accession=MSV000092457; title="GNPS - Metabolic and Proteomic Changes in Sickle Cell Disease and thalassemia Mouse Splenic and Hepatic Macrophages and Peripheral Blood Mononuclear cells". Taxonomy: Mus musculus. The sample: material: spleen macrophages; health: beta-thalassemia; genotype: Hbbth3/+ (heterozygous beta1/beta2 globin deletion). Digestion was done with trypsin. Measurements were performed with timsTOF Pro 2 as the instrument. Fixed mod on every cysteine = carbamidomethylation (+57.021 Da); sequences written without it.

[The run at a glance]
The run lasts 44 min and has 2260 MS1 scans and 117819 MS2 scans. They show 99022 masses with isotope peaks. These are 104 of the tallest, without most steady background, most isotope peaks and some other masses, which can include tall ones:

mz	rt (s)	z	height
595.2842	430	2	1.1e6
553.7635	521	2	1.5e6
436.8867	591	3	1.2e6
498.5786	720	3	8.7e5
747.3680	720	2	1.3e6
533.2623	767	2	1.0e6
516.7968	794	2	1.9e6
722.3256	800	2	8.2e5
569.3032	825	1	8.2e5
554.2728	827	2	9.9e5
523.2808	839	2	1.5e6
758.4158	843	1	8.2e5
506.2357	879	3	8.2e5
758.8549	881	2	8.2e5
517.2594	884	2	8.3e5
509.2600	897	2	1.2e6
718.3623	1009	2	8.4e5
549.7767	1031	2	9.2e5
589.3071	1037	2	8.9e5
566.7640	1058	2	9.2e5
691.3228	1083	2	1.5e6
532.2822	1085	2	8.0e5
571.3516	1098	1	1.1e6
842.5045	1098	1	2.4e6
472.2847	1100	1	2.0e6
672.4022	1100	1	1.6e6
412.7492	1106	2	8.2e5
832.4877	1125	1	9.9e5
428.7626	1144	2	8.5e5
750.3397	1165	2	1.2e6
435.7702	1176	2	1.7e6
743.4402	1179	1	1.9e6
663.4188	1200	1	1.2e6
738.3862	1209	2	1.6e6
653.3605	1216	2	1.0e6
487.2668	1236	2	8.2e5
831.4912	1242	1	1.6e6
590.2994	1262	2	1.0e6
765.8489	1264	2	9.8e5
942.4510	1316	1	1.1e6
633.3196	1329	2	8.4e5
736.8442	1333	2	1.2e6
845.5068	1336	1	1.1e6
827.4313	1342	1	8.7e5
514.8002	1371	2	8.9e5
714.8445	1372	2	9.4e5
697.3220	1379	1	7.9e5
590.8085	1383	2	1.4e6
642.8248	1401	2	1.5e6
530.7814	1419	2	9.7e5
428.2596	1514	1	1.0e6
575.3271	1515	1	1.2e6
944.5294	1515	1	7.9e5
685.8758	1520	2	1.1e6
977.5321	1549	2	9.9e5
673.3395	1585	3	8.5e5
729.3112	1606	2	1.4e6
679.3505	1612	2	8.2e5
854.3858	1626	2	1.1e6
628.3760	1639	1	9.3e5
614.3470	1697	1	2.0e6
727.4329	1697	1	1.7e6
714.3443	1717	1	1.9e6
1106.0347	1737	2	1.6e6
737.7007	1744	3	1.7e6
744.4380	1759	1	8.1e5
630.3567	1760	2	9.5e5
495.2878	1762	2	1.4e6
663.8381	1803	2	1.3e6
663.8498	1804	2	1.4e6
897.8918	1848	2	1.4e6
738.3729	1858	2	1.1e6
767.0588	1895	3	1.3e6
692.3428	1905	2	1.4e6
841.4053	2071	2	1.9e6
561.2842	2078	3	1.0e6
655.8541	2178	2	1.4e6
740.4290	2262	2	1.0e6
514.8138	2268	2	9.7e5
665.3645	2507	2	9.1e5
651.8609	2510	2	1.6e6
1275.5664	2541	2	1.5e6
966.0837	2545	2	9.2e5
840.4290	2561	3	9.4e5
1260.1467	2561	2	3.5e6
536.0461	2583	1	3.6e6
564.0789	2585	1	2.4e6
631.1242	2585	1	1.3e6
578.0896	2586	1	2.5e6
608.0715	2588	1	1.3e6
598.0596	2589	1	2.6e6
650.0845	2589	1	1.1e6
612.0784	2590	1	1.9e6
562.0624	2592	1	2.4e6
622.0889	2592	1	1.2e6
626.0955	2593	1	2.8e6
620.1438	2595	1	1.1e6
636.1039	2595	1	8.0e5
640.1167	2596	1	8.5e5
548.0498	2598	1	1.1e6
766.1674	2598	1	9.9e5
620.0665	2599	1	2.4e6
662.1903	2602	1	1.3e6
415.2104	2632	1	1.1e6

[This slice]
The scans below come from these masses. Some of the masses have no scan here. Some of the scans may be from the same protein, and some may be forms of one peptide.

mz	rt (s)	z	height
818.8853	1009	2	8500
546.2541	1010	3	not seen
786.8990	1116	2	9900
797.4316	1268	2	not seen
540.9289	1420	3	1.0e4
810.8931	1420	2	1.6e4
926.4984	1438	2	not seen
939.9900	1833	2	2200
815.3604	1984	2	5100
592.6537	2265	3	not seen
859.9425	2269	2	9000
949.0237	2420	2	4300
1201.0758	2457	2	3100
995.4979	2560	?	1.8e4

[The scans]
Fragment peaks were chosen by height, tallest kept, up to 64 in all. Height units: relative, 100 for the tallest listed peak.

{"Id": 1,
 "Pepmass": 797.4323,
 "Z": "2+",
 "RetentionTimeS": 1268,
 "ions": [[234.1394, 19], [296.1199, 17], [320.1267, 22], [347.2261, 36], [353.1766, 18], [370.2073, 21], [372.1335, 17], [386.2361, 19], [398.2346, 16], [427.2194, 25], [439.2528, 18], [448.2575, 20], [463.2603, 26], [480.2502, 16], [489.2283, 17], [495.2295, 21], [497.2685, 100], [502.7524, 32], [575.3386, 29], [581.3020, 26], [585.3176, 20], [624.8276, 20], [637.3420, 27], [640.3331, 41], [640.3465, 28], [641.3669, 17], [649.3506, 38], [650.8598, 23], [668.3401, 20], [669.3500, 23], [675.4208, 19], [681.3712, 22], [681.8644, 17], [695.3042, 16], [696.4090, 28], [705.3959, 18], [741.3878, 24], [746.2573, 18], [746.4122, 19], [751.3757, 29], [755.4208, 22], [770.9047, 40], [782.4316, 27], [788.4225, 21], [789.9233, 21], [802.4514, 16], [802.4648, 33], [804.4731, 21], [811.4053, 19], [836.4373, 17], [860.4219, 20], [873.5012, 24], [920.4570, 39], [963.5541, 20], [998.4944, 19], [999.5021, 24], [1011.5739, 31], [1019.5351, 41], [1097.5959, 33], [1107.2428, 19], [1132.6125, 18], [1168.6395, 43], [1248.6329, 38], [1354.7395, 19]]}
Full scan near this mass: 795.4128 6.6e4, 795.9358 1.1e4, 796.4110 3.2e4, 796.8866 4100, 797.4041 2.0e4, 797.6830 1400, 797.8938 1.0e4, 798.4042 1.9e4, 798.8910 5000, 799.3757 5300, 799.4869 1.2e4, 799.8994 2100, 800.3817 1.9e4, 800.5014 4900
Call: SPLQASHAQVLDLSK
Confidence in the match: 0.99
Fragment matches:
347.23	y3
480.25	b5-17
497.27	b5
575.34	y5
640.33	y12-17(2+)
705.40	y13(2+)
788.42	prec-18(2+)
802.46	y7
873.50	y8
920.46	b9
1019.54	b10
1097.60	y10
1132.61	b11
1168.64	y11

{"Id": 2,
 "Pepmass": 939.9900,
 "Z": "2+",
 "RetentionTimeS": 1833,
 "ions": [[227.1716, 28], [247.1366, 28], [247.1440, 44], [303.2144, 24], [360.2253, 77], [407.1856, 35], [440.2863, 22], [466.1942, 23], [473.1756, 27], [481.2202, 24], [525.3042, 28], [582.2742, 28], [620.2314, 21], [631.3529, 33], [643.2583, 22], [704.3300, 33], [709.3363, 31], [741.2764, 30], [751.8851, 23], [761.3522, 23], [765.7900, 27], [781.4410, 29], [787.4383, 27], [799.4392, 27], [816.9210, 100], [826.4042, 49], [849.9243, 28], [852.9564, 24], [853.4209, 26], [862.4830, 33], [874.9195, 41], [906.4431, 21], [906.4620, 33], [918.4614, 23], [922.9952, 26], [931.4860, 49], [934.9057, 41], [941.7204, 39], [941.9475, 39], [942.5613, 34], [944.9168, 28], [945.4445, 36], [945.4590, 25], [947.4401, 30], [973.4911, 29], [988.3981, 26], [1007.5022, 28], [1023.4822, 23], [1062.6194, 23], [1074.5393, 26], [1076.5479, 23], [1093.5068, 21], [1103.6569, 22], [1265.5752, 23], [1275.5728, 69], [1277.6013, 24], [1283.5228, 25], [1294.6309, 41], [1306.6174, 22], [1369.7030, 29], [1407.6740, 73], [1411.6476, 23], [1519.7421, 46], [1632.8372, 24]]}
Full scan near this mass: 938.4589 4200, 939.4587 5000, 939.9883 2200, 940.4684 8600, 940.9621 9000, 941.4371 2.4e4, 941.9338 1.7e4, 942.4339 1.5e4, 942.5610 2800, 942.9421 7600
Call: FVLINW(+31.99)TGEGVNDVRK
Confidence in the match: 0.40
Fragment matches:
247.14	b2
303.21	y2
360.23	b3
440.29	VLIN internal
631.35	y5
787.44	y7
816.92	y14(2+)
906.46	b7
931.49	prec-17(2+)
973.49	y9
1074.54	y10
1275.57	y11-17
1519.74	y13
1632.84	y14

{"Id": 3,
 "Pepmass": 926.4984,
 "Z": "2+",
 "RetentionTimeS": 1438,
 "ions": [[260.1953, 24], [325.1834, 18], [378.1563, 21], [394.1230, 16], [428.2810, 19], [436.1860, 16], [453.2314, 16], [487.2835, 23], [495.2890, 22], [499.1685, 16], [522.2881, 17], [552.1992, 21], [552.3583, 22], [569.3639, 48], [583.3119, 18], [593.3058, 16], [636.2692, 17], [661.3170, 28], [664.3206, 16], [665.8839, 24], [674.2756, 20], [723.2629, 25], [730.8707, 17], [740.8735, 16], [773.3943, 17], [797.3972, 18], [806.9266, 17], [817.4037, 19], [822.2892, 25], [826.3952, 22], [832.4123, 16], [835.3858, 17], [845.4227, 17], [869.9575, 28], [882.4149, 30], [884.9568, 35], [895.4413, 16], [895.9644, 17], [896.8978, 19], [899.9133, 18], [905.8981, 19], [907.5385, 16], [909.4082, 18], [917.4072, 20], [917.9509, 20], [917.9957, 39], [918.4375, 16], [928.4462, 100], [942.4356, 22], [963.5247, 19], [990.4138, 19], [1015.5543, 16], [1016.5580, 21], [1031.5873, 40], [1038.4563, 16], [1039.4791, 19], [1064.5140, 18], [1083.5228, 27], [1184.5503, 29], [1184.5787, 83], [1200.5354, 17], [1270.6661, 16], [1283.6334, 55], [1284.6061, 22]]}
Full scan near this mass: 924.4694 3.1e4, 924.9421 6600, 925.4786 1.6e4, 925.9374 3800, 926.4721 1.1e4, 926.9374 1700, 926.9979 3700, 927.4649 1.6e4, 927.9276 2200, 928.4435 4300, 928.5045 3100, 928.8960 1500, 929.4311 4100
Call: LQTLIVTHNQLDSVDR
Confidence in the match: 0.90
Fragment matches:
325.18	b3-18
569.36	b5
832.41	y7
869.96	y15(2+)
918.00	prec-17(2+)
928.45	y8-18
1083.52	y9
1184.58	y10
1283.63	y11

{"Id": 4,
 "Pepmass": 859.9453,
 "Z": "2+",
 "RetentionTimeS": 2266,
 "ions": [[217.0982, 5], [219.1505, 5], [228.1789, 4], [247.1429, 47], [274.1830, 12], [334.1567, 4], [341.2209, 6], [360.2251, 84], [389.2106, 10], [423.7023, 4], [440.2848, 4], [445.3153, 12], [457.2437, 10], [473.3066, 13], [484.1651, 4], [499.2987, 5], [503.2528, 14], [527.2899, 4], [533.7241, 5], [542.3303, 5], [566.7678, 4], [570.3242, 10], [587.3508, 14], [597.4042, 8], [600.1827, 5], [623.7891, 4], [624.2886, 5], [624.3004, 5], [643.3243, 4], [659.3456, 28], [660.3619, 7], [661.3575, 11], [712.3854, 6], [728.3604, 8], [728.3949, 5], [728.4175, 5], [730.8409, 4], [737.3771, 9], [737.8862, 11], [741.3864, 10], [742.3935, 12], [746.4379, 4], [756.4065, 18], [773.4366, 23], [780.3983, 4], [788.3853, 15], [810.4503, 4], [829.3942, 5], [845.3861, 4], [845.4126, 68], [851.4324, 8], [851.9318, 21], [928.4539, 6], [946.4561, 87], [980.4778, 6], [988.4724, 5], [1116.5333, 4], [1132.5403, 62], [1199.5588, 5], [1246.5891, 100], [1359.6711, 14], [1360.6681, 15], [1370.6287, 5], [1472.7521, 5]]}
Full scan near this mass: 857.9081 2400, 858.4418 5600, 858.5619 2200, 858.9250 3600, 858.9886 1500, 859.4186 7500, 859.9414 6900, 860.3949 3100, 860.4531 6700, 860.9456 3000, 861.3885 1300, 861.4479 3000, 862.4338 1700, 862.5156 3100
Call: FVLINWTGEGVNDVR
Confidence in the match: 0.99
Fragment matches:
219.15	a2
247.14	b2
274.18	y2
360.23	b3
389.21	y3
440.28	VLIN internal
445.32	a4
473.31	b4
503.25	y4
566.77	y10(2+)
570.32	b5-17
587.35	b5
623.79	y11(2+)
624.29	y11(2+) 13C
659.35	y6
728.36	y13-17(2+)
756.41	b6-17
773.44	b6
788.39	y7
845.41	y8
851.43	prec-17(2+)
928.45	y9-18
946.46	y9
1132.54	y10
1246.59	y11
1359.67	y12
1360.67	y12 13C
1472.75	y13

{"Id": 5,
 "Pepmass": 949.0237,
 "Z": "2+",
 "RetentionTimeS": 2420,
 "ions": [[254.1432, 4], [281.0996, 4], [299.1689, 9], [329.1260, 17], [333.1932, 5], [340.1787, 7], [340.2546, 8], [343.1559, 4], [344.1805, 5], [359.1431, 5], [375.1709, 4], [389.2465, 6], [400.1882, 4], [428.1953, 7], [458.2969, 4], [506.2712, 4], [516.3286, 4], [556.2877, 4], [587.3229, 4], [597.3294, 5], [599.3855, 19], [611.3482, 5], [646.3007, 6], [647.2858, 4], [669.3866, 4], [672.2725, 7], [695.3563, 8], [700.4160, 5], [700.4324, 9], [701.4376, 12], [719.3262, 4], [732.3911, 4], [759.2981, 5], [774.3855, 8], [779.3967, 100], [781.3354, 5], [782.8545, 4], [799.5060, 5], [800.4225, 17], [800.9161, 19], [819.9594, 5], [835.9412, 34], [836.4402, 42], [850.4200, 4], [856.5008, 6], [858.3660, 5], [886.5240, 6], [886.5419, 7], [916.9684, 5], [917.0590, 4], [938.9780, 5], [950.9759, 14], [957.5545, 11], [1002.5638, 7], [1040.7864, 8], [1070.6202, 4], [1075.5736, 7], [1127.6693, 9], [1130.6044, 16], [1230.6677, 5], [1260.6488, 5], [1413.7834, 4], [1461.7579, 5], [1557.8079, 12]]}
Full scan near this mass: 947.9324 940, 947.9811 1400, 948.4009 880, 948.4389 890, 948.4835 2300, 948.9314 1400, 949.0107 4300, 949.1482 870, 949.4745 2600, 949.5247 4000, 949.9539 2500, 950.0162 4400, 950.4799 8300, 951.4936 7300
Call: LLLPACVEDSVTPITLR
Confidence in the match: 0.99
Fragment matches:
329.13	PAC internal
340.25	b3
389.25	y3
428.20	PACV internal
599.39	y5
695.36	y12(2+)
700.43	y6
779.40	y14(2+)
799.51	y7
835.94	y15(2+)
836.44	y15(2+) 13C
886.54	y8
1130.60	y10
1557.81	y14

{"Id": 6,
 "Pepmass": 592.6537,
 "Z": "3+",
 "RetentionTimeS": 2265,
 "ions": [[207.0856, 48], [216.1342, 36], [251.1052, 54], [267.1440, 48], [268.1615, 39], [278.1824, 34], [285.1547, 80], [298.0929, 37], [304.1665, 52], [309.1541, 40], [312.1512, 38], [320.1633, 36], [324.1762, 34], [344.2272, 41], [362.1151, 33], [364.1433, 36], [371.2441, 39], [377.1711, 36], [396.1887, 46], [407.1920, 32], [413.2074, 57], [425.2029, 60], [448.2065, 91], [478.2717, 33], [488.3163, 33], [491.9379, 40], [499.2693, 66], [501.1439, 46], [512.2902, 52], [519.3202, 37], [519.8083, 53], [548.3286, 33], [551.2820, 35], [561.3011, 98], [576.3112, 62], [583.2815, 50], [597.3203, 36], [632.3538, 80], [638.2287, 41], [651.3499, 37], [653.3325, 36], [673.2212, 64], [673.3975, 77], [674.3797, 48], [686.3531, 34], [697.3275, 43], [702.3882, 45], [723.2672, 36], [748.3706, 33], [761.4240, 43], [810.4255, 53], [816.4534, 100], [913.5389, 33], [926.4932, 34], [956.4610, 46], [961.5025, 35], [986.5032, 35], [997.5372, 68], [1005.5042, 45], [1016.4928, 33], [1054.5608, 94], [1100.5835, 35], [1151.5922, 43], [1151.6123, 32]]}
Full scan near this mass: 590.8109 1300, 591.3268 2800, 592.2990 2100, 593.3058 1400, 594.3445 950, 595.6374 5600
Call: NGLQVLPGAFFDKLEK
Confidence in the match: 0.99
Fragment matches:
267.14	b3-18
285.15	b3
396.19	b4-17
413.21	b4
499.27	y8(2+)
512.29	b5
576.31	y10(2+)
632.35	y5
761.42	b8-18
926.49	y7
997.54	b10
1054.56	y9
1151.61	y10

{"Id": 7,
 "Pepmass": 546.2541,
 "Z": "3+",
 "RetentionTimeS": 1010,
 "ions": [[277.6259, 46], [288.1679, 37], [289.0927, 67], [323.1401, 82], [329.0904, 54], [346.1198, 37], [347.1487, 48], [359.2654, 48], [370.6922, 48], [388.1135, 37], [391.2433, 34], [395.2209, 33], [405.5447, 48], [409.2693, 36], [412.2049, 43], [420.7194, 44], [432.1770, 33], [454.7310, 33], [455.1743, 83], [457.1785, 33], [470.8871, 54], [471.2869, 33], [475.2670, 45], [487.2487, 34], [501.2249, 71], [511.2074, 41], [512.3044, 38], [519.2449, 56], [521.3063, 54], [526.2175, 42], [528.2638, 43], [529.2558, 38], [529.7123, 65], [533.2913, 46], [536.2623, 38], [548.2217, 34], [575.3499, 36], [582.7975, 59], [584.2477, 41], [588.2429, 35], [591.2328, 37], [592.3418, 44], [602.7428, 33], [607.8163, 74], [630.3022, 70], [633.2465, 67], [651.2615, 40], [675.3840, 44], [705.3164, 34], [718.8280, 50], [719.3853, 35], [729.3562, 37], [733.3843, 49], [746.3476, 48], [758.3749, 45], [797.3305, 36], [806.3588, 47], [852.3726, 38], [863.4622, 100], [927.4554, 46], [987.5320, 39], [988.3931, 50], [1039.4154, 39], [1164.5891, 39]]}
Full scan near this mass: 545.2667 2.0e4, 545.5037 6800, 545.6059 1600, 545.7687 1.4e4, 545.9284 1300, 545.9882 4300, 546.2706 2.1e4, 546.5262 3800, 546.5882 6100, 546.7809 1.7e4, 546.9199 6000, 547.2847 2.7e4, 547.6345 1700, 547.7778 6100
Call: GACANHVSTM(+15.99)ANFLK
Confidence in the match: 0.90
Fragment matches:
289.09	b3
412.20	y7-17(2+)
420.72	y7(2+)
521.31	y4
592.34	y5
797.33	b8
863.46	y8-64
927.46	y8

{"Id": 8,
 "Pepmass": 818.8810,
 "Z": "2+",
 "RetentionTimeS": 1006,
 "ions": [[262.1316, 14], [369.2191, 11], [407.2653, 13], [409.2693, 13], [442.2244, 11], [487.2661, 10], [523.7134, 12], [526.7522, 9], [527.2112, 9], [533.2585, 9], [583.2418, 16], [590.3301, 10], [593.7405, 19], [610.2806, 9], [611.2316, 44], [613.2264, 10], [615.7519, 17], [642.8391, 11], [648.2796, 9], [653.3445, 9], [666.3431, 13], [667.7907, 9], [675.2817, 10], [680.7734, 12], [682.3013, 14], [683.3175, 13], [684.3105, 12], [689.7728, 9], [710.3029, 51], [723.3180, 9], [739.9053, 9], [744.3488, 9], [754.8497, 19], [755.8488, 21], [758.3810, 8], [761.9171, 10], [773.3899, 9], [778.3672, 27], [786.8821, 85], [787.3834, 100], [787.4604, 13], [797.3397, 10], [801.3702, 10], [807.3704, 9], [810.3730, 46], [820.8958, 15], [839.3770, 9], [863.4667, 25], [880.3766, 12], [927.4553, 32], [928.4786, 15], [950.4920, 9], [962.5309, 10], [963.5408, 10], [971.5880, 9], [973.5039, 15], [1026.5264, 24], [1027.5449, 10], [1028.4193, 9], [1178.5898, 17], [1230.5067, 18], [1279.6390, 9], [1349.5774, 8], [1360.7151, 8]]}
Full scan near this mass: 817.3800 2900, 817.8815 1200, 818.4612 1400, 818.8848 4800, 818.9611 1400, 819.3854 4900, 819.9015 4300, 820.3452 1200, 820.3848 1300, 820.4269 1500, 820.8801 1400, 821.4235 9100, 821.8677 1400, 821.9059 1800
Call: GACANHVSTM(+15.99)ANFLK
Confidence in the match: 0.90
Fragment matches:
407.27	y3
583.24	a6
611.23	b6
615.75	b12(2+)
680.77	b13-17(2+)
710.30	b7
754.85	y13(2+)
786.88	prec-64(2+)
787.38	prec-64(2+) 13C
797.34	b8
810.37	prec-17(2+)
880.38	b9-18
927.46	y8
962.53	y9-64
963.54	y9-64 13C
1026.53	y9
1230.51	b12

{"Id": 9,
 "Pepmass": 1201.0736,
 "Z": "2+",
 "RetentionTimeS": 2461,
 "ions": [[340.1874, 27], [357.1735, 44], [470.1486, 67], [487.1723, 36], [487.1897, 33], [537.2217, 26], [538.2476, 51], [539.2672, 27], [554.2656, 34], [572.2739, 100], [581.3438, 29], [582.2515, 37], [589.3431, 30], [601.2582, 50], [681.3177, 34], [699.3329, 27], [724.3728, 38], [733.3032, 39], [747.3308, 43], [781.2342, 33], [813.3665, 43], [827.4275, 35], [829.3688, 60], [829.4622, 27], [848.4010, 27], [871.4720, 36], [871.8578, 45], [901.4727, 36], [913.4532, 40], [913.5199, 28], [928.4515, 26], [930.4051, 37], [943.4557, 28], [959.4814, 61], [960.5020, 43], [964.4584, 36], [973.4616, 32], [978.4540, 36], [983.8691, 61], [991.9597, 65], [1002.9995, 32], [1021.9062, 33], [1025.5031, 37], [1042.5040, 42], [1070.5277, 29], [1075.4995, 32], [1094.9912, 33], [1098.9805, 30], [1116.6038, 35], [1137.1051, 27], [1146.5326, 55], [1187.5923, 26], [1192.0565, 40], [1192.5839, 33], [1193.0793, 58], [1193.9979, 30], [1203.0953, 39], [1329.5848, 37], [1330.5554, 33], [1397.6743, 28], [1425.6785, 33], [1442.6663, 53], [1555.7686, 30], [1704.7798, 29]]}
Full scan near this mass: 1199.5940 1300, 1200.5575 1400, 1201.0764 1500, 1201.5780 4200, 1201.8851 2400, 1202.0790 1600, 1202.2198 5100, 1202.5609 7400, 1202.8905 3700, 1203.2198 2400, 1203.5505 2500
Call: QDQDIVFLIDGSGSISSTDFEK
Confidence in the match: 0.90
Fragment matches:
470.15	b4-17
487.17	b4
538.25	y4
582.25	b5-18
681.32	b6-18
699.33	b6
813.37	y7
829.37	b7-17
959.48	b8
1070.53	y20-18(2+)
1187.59	b10
1192.06	prec-18(2+)
1192.58	prec-17(2+)
1193.08	prec-17(2+) 13C
1329.58	y13
1442.67	y14
1555.77	y15

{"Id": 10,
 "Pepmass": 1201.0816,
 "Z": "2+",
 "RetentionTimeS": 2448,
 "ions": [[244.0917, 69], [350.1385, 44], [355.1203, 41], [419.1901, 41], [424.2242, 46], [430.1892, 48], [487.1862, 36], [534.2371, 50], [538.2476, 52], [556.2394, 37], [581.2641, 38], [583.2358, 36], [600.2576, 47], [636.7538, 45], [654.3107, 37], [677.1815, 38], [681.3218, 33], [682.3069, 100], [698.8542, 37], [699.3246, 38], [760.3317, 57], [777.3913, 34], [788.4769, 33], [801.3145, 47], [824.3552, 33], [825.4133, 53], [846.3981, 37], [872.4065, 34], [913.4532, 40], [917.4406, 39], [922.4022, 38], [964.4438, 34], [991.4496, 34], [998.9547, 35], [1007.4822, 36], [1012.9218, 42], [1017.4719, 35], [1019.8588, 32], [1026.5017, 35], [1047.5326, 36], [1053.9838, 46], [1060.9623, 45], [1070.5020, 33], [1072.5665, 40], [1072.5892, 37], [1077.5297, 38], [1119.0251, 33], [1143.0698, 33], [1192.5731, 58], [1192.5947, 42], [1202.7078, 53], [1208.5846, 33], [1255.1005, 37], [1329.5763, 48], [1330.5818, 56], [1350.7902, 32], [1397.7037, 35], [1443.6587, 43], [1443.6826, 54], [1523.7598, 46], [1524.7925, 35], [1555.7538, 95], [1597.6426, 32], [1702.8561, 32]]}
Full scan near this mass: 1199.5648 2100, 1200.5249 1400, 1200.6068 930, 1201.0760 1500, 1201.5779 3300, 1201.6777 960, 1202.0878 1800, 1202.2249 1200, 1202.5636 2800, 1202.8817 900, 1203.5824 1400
Same precursor as scan 9 and at about the same time. Recurring here: scan 9's b6, y4, y13 and y15.
Call: QDQDIVFLIDGSGSISSTDFEK
Confidence in the match: 0.90
Fragment matches:
244.09	b2
355.12	b3-17
487.19	b4
538.25	y4
583.24	b5-17
600.26	b5
681.32	b6-18
682.31	b6-17
699.32	b6
846.40	b7
1070.50	y10
1072.57	b9
1192.57	prec-17(2+)
1329.58	y13
1330.58	y13 13C
1555.75	y15

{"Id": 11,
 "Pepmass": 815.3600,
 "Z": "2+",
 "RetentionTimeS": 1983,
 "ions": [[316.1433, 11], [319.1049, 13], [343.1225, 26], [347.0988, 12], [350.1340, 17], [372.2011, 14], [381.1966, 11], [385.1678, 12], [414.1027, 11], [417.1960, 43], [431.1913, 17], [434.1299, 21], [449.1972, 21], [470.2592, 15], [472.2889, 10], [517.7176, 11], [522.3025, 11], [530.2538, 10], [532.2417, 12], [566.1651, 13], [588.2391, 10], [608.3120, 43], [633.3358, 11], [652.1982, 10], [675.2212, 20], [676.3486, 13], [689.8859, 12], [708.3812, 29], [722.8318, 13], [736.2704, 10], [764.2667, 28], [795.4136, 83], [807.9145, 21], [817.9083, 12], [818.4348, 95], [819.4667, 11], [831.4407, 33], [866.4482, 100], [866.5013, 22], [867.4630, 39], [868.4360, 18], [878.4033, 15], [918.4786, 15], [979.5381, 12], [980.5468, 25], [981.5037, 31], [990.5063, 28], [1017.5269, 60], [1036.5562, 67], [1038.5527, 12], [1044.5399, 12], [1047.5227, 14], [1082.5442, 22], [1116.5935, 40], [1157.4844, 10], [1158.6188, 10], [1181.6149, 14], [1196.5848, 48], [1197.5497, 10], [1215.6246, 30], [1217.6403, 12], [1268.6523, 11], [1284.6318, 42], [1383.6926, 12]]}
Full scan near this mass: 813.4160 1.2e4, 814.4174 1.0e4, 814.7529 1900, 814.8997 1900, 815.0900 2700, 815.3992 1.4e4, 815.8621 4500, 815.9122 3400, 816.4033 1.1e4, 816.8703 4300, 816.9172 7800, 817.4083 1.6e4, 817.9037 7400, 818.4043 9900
Call: ADCSCGLASWYALR
Confidence in the match: 0.99
Fragment matches:
319.10	a3
347.10	b3
434.13	b4
522.30	y4
708.38	y5
736.27	a7
764.27	b7
795.41	y6
866.45	y7
979.54	y8
1036.56	y9
1196.58	y10

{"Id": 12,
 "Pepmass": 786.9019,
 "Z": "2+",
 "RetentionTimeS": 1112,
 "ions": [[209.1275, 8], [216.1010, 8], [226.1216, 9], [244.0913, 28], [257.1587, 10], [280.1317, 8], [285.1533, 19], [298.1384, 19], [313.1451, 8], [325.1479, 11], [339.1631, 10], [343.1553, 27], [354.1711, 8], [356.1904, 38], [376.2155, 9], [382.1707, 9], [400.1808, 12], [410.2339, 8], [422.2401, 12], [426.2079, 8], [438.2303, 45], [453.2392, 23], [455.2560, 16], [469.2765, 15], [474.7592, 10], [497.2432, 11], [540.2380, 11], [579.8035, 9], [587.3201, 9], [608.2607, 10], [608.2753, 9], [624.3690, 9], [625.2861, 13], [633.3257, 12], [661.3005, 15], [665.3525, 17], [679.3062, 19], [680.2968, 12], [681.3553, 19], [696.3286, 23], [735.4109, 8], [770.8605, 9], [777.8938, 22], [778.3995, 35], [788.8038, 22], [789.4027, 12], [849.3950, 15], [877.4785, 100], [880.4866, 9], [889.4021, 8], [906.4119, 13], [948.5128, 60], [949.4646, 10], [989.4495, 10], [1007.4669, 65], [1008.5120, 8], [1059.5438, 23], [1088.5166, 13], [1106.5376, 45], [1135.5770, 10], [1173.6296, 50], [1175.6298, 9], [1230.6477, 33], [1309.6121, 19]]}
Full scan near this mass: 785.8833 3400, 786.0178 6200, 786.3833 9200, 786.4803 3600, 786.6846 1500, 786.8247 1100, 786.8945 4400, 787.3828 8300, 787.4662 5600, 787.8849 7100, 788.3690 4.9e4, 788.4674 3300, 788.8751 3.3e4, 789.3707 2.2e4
Call: QDVGPQAPVGSVYQK
Confidence in the match: 0.99
Fragment matches:
216.10	a2
244.09	b2
257.16	y2-18
325.15	b3-18
343.16	b3
382.17	b4-18
400.18	b4
438.23	y3
474.76	y9(2+)
497.24	b5
587.32	y11(2+)
608.26	b6-17
625.29	b6
665.35	y13(2+)
679.31	b7-17
681.36	y6
696.33	b7
777.89	prec-18(2+)
778.40	prec-17(2+)
877.48	y8
948.51	y9
949.46	b10
1059.54	y10-17
1135.58	b12
1173.63	y11
1230.65	y12

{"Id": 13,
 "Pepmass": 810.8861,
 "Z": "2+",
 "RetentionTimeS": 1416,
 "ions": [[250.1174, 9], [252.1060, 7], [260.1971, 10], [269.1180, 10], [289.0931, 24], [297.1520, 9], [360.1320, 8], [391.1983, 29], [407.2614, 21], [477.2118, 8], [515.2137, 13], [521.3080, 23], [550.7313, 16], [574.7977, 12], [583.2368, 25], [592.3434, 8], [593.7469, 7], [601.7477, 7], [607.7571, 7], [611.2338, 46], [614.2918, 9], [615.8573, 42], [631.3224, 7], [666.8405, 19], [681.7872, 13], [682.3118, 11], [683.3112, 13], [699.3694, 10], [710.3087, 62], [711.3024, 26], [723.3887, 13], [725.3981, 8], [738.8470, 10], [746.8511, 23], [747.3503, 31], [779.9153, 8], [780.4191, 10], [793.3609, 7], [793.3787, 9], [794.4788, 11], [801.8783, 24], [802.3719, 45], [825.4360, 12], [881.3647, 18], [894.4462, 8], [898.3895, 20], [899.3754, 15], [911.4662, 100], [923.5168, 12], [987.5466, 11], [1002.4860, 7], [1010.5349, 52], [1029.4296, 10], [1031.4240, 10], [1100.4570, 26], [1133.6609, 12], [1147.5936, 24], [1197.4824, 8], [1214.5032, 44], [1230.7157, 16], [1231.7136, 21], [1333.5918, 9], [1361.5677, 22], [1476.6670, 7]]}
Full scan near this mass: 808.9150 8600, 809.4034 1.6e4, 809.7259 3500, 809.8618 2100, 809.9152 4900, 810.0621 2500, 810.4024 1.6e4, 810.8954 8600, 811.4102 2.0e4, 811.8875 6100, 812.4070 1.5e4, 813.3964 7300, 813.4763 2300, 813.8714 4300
Against scan 7, the neutral mass is about 15.98 Da lighter. Shared peaks include that scan's b3, y4 and y5. Shifted by that mass: scan 7's y8 to 911.47.
Call: GACANHVSTMANFLK
Confidence in the match: 0.99
Fragment matches:
260.20	y2
289.09	b3
360.13	b4
407.26	y3
515.21	b10(2+)
521.31	y4
550.73	b11(2+)
583.24	a6
592.34	y5
607.76	b12(2+)
611.23	b6
631.32	y11(2+)
666.84	y12(2+)
682.31	a7
710.31	b7
723.39	y6
746.85	y13(2+)
747.35	y13(2+) 13C
801.88	prec-18(2+)
802.37	prec-17(2+)
881.36	b9-17
894.45	y8-17
898.39	b9
911.47	y8
1010.53	y9
1029.43	b10
1100.46	b11
1147.59	y10
1197.48	b12-17
1214.50	b12
1361.57	b13

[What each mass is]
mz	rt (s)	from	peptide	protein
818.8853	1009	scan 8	GACANHVSTM(+15.99)ANFLK	Dbnl
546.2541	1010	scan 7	GACANHVSTM(+15.99)ANFLK	Dbnl
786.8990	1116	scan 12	QDVGPQAPVGSVYQK	Dbnl
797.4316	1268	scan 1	SPLQASHAQVLDLSK	Lrrc25
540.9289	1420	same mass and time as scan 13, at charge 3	GACANHVSTMANFLK	Dbnl
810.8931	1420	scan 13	GACANHVSTMANFLK	Dbnl
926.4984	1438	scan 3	LQTLIVTHNQLDSVDR	Lrrc25
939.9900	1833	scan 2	FVLINW(+31.99)TGEGVNDVRK (only a guess)	Dbnl, if the peptide is right
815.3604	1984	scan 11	ADCSCGLASWYALR	Lrrc25
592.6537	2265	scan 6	NGLQVLPGAFFDKLEK	Lrrc25
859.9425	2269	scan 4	FVLINWTGEGVNDVR	Dbnl
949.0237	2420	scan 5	LLLPACVEDSVTPITLR	Itgax
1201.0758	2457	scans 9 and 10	QDQDIVFLIDGSGSISSTDFEK	Itgax
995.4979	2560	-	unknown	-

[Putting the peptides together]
- Scans 1, 3, 6 and 11: 4 peptides of Leucine-rich repeat-containing protein 25 (Lrrc25, Q8K1T1). These scans cover residues 60-106 and 118-131 of its 297 residues.
- Scans 4, 7, 8, 12 and 13: 3 peptides of Drebrin-like protein (Dbnl, Q62418). These scans cover residues 79-93, 95-109 and 150-164 of its 436 residues. Scan 2 may belong here too.
- Scans 5, 9 and 10: 2 peptides of Integrin alpha-X (Itgax, Q9QXH4). These scans cover residues 149-170 and 716-732 of its 1169 residues.